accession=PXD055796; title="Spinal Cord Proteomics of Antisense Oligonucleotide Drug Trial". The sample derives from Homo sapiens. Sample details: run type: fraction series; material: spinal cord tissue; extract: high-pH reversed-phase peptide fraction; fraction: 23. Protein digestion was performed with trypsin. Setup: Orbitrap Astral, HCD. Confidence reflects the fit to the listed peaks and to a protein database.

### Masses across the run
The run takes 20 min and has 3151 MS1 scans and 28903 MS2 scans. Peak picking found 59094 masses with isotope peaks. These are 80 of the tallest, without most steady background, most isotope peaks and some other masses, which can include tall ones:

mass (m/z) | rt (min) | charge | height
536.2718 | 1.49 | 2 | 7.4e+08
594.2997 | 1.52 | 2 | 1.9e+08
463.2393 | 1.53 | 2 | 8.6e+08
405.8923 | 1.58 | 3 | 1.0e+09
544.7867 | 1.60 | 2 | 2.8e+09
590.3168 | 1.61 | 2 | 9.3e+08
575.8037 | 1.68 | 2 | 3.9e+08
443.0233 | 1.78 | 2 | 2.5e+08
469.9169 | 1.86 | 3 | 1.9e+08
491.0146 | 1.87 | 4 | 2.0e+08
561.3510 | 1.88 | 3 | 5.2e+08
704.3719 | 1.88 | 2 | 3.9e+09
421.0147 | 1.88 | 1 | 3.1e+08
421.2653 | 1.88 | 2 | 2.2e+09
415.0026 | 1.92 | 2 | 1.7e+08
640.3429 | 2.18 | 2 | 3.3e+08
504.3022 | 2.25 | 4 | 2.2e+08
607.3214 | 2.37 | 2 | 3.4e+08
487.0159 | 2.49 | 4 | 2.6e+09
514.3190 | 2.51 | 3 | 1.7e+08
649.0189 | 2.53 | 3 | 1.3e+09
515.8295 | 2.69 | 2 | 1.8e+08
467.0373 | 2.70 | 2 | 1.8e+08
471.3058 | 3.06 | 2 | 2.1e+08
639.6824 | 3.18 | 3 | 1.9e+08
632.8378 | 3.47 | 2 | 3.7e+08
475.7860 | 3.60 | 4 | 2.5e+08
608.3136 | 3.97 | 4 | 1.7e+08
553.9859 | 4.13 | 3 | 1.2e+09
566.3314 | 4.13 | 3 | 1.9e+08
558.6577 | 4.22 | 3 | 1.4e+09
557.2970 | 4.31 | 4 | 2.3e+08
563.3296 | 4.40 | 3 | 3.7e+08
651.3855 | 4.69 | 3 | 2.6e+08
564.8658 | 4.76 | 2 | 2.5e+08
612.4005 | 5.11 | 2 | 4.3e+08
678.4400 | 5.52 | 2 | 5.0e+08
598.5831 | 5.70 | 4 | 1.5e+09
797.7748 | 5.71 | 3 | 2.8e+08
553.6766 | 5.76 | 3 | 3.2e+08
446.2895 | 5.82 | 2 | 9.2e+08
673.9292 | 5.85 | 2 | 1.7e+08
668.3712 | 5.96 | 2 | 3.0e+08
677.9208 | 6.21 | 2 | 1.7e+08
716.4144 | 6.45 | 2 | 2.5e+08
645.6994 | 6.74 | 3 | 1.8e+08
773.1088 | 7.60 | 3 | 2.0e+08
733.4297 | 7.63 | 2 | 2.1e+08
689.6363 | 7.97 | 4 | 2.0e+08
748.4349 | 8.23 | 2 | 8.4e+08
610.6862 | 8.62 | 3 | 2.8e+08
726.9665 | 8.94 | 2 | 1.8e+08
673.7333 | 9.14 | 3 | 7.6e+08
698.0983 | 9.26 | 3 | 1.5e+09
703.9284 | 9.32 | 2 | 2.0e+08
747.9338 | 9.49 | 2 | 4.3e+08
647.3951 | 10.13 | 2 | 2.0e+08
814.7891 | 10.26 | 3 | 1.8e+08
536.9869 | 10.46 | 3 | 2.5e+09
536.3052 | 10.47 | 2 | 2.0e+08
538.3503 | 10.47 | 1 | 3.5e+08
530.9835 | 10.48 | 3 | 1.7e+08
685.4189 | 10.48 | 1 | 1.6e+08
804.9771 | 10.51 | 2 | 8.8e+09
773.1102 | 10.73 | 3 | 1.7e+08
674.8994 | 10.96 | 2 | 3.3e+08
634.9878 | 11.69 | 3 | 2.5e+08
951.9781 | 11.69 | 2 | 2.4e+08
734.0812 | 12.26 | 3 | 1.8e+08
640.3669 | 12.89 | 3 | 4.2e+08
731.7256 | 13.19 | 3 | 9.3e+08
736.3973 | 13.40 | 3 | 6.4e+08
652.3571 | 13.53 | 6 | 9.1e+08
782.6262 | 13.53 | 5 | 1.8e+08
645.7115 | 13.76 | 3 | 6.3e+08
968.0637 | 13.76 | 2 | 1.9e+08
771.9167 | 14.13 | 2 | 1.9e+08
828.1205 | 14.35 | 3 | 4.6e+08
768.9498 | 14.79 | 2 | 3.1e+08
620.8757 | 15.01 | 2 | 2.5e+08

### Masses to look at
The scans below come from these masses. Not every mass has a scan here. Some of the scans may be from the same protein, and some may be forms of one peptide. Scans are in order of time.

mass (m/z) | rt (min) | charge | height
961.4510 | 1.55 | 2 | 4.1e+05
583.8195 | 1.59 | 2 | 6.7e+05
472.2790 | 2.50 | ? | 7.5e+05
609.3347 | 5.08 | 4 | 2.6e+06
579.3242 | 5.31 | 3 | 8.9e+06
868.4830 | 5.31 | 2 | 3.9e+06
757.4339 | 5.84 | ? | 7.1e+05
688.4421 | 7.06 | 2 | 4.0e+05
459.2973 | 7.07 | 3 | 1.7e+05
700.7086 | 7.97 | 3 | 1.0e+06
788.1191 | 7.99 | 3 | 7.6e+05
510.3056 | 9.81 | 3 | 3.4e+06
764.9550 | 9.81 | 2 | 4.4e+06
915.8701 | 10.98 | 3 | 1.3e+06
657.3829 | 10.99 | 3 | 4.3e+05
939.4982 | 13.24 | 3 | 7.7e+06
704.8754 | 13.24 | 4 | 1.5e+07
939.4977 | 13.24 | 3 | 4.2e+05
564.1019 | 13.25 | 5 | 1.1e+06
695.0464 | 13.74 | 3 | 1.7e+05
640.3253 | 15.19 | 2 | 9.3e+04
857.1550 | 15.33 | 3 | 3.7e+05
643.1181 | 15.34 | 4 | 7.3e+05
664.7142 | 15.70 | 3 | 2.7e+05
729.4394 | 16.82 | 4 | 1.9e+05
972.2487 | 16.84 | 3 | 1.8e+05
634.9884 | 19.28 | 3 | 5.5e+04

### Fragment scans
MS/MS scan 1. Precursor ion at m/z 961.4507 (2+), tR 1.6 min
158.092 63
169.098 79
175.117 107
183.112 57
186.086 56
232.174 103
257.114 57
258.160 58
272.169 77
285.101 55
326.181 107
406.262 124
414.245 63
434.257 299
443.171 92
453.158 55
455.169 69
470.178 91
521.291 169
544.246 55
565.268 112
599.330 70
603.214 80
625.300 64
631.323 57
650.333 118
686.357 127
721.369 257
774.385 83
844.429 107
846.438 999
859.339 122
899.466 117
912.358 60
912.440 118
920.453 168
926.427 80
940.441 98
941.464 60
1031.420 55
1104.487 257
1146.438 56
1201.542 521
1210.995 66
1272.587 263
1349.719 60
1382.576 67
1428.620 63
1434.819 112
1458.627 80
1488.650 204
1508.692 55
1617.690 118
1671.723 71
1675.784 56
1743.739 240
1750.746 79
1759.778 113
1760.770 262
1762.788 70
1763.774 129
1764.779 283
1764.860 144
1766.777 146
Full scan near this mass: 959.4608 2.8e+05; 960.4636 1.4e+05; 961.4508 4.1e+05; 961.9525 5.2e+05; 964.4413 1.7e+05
Interpreted peaks:
mz,ion
175.117,y1
414.245,y4
599.330,y7
686.357,y8
1104.487,y13
1201.542,y14
1272.587,y15
1488.650,y17
434.257,b1
521.291,b2
650.333,b3
721.369,b4
158.092,y1-NH3
326.181,y3-NH3
406.262,a1
186.086,int GGA
Assignment: (tmtpro)-ESEAPGGGC(cam)SSGGAAPAR
Assignment confidence: 99%

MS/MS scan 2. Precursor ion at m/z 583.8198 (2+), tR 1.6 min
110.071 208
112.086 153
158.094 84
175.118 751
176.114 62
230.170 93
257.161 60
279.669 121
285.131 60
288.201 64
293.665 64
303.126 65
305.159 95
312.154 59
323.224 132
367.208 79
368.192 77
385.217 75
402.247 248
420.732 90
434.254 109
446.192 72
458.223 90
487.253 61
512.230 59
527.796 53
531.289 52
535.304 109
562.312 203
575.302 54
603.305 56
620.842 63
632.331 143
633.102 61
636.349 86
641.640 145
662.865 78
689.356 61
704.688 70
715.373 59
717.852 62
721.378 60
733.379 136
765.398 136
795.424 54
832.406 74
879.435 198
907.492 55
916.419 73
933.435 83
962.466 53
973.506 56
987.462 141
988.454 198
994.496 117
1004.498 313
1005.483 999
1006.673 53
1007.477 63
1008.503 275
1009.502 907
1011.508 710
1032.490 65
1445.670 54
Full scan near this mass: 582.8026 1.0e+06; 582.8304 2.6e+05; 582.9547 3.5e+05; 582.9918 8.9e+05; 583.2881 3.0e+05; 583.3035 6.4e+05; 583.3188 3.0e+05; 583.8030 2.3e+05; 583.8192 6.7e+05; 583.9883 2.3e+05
Interpreted peaks:
mz,ion
175.118,y1
288.201,y2
402.247,y3
531.289,y4
632.331,y5
733.379,y6
434.254,b1
535.304,b2
636.349,b3
765.398,b4
879.435,b5
158.094,y1-NH3
385.217,y3-NH3
715.373,y6-H2O
575.302,parent-NH3²⁺
458.223,int TENI
112.086,R-NH3 immonium
Assignment: (tmtpro)-ETTENIR
Assignment confidence: 99%

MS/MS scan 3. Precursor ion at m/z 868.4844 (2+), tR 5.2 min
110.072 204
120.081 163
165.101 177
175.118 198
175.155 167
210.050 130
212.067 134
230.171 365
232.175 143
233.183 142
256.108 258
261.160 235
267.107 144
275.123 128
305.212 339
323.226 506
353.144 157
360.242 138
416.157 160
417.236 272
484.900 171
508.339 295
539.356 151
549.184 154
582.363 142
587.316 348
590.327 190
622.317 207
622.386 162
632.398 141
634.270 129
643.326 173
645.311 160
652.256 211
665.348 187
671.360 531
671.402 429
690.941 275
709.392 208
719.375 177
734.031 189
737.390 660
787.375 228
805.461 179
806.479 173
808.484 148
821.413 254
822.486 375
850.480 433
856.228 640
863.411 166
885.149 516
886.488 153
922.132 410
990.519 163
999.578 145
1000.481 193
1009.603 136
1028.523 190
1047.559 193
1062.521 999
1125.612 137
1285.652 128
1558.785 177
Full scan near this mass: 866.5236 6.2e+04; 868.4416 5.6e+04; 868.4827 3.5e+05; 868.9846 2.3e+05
Interpreted peaks:
mz,ion
508.339,y2
622.386,y3
886.488,y5
999.578,y6
590.327,b3
737.390,b4
850.480,b5
1285.652,b9
719.375,b4-H2O
709.392,a4
120.081,F immonium
Assignment: (tmtpro)-GNNFLYTNGK(tmtpro)
Assignment confidence: 99%

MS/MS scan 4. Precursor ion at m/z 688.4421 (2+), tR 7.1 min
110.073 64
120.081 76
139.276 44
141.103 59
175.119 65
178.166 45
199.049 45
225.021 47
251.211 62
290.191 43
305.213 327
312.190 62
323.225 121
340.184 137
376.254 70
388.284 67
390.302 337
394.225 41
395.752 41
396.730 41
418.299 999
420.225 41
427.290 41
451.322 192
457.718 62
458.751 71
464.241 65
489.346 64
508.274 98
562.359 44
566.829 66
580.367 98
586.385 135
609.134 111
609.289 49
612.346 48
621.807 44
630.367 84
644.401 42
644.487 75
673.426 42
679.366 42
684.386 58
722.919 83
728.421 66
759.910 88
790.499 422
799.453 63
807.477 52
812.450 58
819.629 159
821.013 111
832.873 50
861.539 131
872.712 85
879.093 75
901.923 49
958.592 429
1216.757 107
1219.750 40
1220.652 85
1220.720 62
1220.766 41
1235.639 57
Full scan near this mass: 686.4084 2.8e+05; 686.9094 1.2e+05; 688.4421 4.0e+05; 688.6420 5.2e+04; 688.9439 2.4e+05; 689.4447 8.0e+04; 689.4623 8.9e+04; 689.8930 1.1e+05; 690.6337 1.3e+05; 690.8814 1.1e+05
Interpreted peaks:
mz,ion
451.322,y1
790.499,y4
395.752,y4²⁺
861.539,y5
958.592,y6
418.299,b1
586.385,b3
390.302,a1
340.184,int PEL
508.274,int PAPEL
305.213,whole tag
Assignment: (tmtpro)-LPAPELK(tmtpro)
Assignment confidence: 85%

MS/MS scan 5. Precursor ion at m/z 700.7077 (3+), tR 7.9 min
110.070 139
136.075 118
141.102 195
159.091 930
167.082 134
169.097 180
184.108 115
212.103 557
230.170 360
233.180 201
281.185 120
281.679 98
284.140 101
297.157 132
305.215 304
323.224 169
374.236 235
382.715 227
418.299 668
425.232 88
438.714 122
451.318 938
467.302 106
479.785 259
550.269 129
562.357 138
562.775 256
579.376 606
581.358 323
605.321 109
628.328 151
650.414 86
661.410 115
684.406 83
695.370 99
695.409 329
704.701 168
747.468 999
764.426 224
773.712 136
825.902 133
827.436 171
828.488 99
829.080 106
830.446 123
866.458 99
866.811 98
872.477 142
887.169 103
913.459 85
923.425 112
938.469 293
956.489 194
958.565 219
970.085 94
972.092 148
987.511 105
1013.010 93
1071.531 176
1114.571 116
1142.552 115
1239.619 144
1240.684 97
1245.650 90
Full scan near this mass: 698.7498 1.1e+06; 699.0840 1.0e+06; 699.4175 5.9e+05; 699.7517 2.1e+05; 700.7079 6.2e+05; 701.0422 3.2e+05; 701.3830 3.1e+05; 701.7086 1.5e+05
Interpreted peaks:
mz,ion
451.318,y1
579.376,y2
650.414,y3
747.468,y4
374.236,y4²⁺
958.565,y6
479.785,y6²⁺
418.299,b1
581.358,b2
695.409,b3
956.489,b5
1142.552,b6
1239.619,b7
562.357,y2-NH3
281.679,y2-NH3²⁺
938.469,b5-H2O
1114.571,a6
141.102,int PA-CO
169.097,int PA
184.108,int PN-CO
212.103,int PN
284.140,int WP
297.157,int PAQ
136.075,Y immonium
159.091,W immonium
305.215,whole tag
Assignment: (tmtpro)-IYNC(cam)TWPNPAQK(tmtpro)
Assignment confidence: 99%

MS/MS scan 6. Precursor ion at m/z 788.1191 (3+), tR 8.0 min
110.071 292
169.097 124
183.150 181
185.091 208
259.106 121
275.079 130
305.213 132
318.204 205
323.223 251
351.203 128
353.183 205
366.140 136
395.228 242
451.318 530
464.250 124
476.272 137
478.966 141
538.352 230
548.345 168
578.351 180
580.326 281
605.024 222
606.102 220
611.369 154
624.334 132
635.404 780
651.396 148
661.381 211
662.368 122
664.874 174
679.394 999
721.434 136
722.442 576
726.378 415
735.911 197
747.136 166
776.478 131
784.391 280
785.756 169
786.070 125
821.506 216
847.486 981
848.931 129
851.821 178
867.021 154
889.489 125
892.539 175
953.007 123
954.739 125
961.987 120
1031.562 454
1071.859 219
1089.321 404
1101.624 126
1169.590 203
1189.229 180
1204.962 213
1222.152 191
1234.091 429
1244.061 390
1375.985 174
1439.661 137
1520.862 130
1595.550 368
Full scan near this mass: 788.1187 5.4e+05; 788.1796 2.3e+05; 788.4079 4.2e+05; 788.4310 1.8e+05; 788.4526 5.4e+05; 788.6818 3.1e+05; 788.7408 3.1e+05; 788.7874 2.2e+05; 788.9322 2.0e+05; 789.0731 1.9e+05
Interpreted peaks:
mz,ion
451.318,y1
538.352,y2
635.404,y3
318.204,y3²⁺
722.442,y4
821.506,y5
892.539,y6
580.326,b3
679.394,b4
847.486,b6
1031.562,b8
661.381,b4-H2O
651.396,a4
353.183,int PAPS
395.228,int PSPL
305.213,whole tag
Assignment: (tmtpro)-SSTVPAPSPLSAAAVSPSK(tmtpro)
Assignment confidence: 99%

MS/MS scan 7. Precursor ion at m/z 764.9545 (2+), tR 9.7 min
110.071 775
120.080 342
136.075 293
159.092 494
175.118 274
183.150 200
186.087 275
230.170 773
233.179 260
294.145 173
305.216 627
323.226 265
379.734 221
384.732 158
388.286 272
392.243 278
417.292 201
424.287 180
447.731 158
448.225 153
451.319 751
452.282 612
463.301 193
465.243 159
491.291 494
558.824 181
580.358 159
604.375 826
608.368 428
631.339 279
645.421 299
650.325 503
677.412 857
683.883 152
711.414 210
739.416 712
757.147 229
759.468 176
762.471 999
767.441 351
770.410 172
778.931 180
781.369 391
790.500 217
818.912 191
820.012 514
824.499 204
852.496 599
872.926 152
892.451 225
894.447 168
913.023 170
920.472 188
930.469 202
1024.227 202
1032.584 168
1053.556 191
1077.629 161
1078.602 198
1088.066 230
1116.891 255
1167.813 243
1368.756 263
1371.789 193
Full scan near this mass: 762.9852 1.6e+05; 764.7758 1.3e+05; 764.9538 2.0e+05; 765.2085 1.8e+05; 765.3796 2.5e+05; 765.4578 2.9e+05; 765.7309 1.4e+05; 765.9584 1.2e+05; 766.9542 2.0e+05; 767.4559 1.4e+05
Interpreted peaks:
mz,ion
451.319,y1
580.358,y2
677.412,y3
790.500,y4
1077.629,y7
452.282,b1
608.368,b3
739.416,b4
852.496,b5
1078.602,b7
424.287,a1
711.414,a4
824.499,a5
120.080,F immonium
305.216,whole tag
Assignment: (tmtpro)-FVGMLPEK(tmtpro)
Assignment confidence: 99%

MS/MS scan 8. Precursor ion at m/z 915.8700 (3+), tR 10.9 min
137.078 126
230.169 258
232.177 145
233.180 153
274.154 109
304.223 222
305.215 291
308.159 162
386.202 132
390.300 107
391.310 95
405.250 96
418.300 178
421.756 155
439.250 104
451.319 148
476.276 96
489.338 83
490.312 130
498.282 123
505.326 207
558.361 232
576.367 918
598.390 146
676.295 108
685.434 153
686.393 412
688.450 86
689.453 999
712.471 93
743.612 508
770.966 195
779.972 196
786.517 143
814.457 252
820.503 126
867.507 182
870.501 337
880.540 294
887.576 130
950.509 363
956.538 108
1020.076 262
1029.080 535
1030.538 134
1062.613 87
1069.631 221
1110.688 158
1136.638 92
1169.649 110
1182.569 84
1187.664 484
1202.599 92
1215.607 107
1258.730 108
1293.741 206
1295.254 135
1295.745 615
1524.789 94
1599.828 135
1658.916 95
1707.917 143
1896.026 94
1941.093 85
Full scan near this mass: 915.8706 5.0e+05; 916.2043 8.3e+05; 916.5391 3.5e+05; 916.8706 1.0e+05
Interpreted peaks:
mz,ion
451.319,y1
598.390,y2
685.434,y3
814.457,y4
1187.664,y7
867.507,y10²⁺
1029.080,y13²⁺
418.300,b1
505.326,b2
576.367,b3
689.453,b4
786.517,b5
1069.631,b8
779.972,b10²⁺
1169.649,y7-H2O
1020.076,y13-H2O²⁺
558.361,b3-H2O
770.966,b10-H2O²⁺
390.300,a1
870.501,int PPEGGK(tmtpro)
305.215,whole tag
Assignment: (tmtpro)-LSALPPEGGK(tmtpro)PYLESFK(tmtpro)
Assignment confidence: 99%

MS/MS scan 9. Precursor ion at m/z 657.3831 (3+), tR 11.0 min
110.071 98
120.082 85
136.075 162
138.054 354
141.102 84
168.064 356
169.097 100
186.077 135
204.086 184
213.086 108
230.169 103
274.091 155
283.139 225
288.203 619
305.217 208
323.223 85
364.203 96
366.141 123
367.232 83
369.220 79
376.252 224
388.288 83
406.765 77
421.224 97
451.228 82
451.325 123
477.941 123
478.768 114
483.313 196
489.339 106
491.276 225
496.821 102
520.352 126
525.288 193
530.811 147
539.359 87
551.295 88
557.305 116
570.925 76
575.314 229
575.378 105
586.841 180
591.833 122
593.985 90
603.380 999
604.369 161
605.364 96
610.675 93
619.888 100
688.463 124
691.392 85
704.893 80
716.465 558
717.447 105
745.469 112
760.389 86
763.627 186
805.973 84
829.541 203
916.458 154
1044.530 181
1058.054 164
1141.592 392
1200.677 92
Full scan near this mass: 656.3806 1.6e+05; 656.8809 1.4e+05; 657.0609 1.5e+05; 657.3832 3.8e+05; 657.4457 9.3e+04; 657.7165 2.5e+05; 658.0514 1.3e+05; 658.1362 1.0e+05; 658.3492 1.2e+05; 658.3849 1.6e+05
Interpreted peaks:
mz,ion
288.203,y2
1044.530,y9
1141.592,y10
376.252,b1
489.339,b2
603.380,b3
716.465,b4
829.541,b5
421.224,y7-H2O²⁺
575.378,a3
688.463,a4
283.139,int PAN
305.217,whole tag
Assignment: (tmtpro)-ALNLLPANTQINDIR
Assignment confidence: 99%

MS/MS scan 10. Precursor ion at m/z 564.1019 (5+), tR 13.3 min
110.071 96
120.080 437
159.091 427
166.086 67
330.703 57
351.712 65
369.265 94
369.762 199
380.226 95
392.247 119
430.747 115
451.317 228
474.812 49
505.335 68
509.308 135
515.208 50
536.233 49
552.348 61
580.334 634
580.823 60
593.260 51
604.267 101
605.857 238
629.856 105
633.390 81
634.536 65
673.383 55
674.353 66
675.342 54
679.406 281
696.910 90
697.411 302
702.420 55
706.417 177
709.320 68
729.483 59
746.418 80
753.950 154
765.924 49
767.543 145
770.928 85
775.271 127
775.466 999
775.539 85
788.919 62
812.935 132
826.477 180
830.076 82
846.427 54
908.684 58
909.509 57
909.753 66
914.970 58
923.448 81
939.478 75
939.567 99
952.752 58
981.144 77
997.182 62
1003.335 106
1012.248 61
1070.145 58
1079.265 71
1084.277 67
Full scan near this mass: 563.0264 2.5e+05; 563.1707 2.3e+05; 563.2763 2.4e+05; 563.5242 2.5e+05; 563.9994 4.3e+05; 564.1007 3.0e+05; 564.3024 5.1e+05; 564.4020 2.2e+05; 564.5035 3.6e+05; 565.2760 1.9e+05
Interpreted peaks:
mz,ion
451.317,y1
702.420,y3
351.712,y3²⁺
380.226,y4²⁺
430.747,y5²⁺
629.856,y9²⁺
673.383,y10²⁺
788.919,y13²⁺
846.427,y14²⁺
939.478,y15²⁺
509.308,b2
580.334,b3
679.406,b4
826.477,b5
939.567,b6
552.348,a3
110.071,H immonium
120.080,F immonium
159.091,W immonium
Assignment: (tmtpro)-FGAVFLWDSGSSVGEITGHNK(tmtpro)
Assignment confidence: 99%

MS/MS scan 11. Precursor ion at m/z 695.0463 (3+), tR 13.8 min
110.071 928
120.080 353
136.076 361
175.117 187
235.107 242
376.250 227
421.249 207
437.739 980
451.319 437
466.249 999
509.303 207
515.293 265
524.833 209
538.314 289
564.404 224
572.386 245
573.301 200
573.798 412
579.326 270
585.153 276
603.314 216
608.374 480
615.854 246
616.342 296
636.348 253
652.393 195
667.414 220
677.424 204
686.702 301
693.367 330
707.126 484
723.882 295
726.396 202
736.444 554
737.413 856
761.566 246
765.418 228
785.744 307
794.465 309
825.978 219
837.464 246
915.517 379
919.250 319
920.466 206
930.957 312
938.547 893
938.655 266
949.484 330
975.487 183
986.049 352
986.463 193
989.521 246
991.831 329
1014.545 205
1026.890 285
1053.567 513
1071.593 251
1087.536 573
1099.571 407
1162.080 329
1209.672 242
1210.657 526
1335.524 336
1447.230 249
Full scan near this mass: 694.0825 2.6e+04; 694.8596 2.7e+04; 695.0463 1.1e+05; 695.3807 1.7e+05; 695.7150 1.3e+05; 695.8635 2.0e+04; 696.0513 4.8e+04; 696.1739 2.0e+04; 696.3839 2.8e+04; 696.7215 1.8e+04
Interpreted peaks:
mz,ion
175.117,y1
421.249,y3
579.326,y5
726.396,y6
938.547,y8
1053.567,y9
1209.672,y11
509.303,b2
608.374,b3
737.413,b4
437.739,b5²⁺
466.249,b6²⁺
573.301,b8²⁺
110.071,H immonium
120.080,F immonium
Assignment: (tmtpro)-FGVEHGVDIVFASFVR
Assignment confidence: 99%

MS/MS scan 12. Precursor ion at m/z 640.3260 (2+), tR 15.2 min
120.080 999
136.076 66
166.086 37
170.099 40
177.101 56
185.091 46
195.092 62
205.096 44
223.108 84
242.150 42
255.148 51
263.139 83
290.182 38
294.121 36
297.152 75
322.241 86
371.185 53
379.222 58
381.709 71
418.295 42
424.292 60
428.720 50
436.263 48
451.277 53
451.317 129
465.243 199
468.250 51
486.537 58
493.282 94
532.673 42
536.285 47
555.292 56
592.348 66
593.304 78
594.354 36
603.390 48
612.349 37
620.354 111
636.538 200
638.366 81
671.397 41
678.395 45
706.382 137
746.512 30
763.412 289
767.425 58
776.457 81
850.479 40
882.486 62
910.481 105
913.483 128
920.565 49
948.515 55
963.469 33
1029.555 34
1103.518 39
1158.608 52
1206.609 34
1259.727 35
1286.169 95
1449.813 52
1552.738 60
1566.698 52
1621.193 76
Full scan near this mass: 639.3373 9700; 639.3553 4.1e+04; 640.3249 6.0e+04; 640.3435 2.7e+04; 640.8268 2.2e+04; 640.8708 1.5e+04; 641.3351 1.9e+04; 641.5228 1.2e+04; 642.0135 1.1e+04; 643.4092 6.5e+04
Interpreted peaks:
mz,ion
166.086,y1
223.108,y2
465.243,b1
593.304,b2
706.382,b3
763.412,b4
910.481,b5
205.096,y2-H2O
678.395,a3
882.486,a5
120.080,F immonium
Assignment: (tmtpro)-C(cam)QLGFFGF
Assignment confidence: 99%

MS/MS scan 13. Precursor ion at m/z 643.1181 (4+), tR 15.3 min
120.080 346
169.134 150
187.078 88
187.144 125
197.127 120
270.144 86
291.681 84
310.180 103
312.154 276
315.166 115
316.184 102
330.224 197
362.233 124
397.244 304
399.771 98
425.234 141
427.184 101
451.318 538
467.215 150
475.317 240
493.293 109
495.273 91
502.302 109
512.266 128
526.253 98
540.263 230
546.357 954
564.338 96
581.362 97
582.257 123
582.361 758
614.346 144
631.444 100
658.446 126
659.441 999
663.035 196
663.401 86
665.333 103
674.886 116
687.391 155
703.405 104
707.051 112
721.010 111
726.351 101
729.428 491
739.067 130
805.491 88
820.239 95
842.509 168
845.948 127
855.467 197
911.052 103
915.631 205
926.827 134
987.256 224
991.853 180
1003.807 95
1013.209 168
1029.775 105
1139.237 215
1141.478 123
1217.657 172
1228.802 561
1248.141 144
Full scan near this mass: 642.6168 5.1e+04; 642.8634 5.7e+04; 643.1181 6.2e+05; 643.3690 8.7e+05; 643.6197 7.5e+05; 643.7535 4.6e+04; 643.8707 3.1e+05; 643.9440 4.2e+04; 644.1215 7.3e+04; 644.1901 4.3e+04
Interpreted peaks:
mz,ion
451.318,y1
582.361,y2
291.681,y2²⁺
729.428,y3
842.509,y4
362.233,b1
475.317,b2
546.357,b3
659.441,b4
631.444,a4
312.154,int PVD
315.166,int SQV
425.234,int IPVD
540.263,int PVDLD
120.080,F immonium
Assignment: (tmtpro)-GIAIPVDLDSQVNTLFMK(tmtpro)
Assignment confidence: 90%

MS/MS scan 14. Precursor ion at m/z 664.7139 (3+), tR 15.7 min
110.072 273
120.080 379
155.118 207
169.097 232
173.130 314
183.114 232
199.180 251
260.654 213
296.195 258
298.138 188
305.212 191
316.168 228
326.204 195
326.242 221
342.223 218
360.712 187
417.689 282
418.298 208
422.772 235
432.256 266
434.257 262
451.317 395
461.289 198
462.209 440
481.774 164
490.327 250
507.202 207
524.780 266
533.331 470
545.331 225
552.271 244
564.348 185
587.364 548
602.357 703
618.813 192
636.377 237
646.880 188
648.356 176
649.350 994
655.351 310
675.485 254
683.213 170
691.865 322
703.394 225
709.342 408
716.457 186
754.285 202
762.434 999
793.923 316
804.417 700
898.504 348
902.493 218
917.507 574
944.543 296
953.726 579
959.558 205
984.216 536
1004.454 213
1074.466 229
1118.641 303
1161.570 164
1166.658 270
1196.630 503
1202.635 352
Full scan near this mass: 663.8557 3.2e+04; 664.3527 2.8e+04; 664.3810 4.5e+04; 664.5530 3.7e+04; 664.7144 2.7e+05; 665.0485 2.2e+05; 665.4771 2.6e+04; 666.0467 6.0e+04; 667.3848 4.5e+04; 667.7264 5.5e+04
Interpreted peaks:
mz,ion
432.256,y4
602.357,y6
804.417,y8
917.507,y9
434.257,b1
649.350,b3
762.434,b4
944.543,b6-H2O
305.212,whole tag
Assignment: (tmtpro)-ESQILSLLSDIGSGIR
Assignment confidence: 90%

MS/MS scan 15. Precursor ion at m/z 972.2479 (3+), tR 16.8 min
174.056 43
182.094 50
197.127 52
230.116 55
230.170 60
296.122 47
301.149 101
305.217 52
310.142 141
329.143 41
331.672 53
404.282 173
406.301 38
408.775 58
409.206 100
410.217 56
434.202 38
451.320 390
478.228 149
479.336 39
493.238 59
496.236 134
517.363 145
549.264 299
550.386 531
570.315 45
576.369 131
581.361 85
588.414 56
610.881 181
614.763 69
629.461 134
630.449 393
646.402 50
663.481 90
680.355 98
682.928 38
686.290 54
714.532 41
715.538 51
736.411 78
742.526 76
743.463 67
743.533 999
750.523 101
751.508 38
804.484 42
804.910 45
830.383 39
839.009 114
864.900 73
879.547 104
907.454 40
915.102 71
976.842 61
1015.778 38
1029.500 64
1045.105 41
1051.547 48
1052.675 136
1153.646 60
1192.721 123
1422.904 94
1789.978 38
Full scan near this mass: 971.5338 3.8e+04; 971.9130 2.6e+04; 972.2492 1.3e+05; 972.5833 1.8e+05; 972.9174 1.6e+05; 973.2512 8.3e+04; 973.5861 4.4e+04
Interpreted peaks:
mz,ion
451.320,y1
550.386,y2
663.481,y3
879.547,y5
1192.721,y8
404.282,b1
517.363,b2
630.449,b3
743.533,b4
1052.675,b7
1422.904,b11
715.538,a4
230.116,int TQ
301.149,int ATQ
310.142,int PPD
329.143,int QAE
409.206,int PPDV
496.236,int PPDVS
Assignment: (tmtpro)-VLLLPPDVSALATQAEIESIVK(tmtpro)
Assignment confidence: 99%

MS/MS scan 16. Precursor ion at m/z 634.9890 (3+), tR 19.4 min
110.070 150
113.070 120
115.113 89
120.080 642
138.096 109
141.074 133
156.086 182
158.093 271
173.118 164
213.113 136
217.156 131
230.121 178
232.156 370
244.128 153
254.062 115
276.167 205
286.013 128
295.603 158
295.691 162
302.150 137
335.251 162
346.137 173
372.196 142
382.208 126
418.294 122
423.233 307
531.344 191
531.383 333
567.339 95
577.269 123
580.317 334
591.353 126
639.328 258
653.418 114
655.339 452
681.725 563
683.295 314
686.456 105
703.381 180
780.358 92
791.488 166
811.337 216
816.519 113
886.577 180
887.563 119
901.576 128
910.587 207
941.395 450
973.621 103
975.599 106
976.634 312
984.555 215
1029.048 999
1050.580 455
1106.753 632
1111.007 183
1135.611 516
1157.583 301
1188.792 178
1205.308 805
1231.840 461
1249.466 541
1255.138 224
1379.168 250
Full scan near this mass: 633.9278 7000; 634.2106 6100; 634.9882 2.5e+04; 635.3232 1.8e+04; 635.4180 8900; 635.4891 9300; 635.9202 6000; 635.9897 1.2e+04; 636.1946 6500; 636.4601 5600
Interpreted peaks: -
Assignment: unknown

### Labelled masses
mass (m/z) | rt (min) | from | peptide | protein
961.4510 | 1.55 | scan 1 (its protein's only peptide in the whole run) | (tmtpro)-ESEAPGGGC(cam)SSGGAAPAR | SLC6A11 (rests on one peptide)
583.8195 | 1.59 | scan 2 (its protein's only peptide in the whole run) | (tmtpro)-ETTENIR | POLDIP2 (rests on one peptide)
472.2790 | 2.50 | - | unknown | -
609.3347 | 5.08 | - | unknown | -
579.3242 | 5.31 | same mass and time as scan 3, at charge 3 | (tmtpro)-GNNFLYTNGK(tmtpro) | WDR1
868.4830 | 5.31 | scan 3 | (tmtpro)-GNNFLYTNGK(tmtpro) | WDR1
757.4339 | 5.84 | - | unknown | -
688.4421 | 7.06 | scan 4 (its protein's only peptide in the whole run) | (tmtpro)-LPAPELK(tmtpro) | C18orf63 (rests on one peptide)
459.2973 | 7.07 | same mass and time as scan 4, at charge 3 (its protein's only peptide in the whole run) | (tmtpro)-LPAPELK(tmtpro) | C18orf63 (rests on one peptide)
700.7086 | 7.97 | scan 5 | (tmtpro)-IYNC(cam)TWPNPAQK(tmtpro) | ITPR2
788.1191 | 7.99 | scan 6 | (tmtpro)-SSTVPAPSPLSAAAVSPSK(tmtpro) | RTN4
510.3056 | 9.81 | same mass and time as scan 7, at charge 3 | (tmtpro)-FVGMLPEK(tmtpro) | DSTN
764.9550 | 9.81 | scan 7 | (tmtpro)-FVGMLPEK(tmtpro) | DSTN
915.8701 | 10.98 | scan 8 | (tmtpro)-LSALPPEGGK(tmtpro)PYLESFK(tmtpro) | RTN4
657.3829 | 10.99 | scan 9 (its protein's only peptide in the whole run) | (tmtpro)-ALNLLPANTQINDIR | VPS39 (rests on one peptide)
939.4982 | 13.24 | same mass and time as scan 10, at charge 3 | (tmtpro)-FGAVFLWDSGSSVGEITGHNK(tmtpro) | WDR1
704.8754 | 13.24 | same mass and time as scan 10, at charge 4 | (tmtpro)-FGAVFLWDSGSSVGEITGHNK(tmtpro) | WDR1
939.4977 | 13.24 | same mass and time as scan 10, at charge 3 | (tmtpro)-FGAVFLWDSGSSVGEITGHNK(tmtpro) | WDR1
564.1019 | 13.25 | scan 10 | (tmtpro)-FGAVFLWDSGSSVGEITGHNK(tmtpro) | WDR1
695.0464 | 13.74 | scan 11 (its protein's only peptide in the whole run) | (tmtpro)-FGVEHGVDIVFASFVR | PKLR (rests on one peptide)
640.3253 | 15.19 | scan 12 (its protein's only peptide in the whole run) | (tmtpro)-C(cam)QLGFFGF | LAMC3 (rests on one peptide)
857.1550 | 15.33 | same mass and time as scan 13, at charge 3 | (tmtpro)-GIAIPVDLDSQVNTLFMK(tmtpro) | ITPR2
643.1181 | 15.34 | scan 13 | (tmtpro)-GIAIPVDLDSQVNTLFMK(tmtpro) | ITPR2
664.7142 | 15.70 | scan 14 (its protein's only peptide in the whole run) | (tmtpro)-ESQILSLLSDIGSGIR | CHUK (rests on one peptide)
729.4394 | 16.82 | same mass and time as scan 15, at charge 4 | (tmtpro)-VLLLPPDVSALATQAEIESIVK(tmtpro) | RTN4
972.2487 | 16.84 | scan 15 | (tmtpro)-VLLLPPDVSALATQAEIESIVK(tmtpro) | RTN4
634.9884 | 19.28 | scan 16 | unknown | -

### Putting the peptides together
- Scans 3 and 10: 2 peptides of WD repeat-containing protein 1 (WDR1, O75083). These scans cover residues 29-38 and 127-147 of its 606 residues.
- Scans 5 and 13: 2 peptides of Inositol 1,4,5-trisphosphate-gated calcium channel ITPR2 (ITPR2, Q14571). These scans cover residues 1519-1530 and 1548-1565 of its 2701 residues.
- Scans 6, 8 and 15: 3 peptides of Reticulon-4 (RTN4, Q9NQC3). These scans cover residues 114-132, 788-804 and 948-969 of its 1192 residues.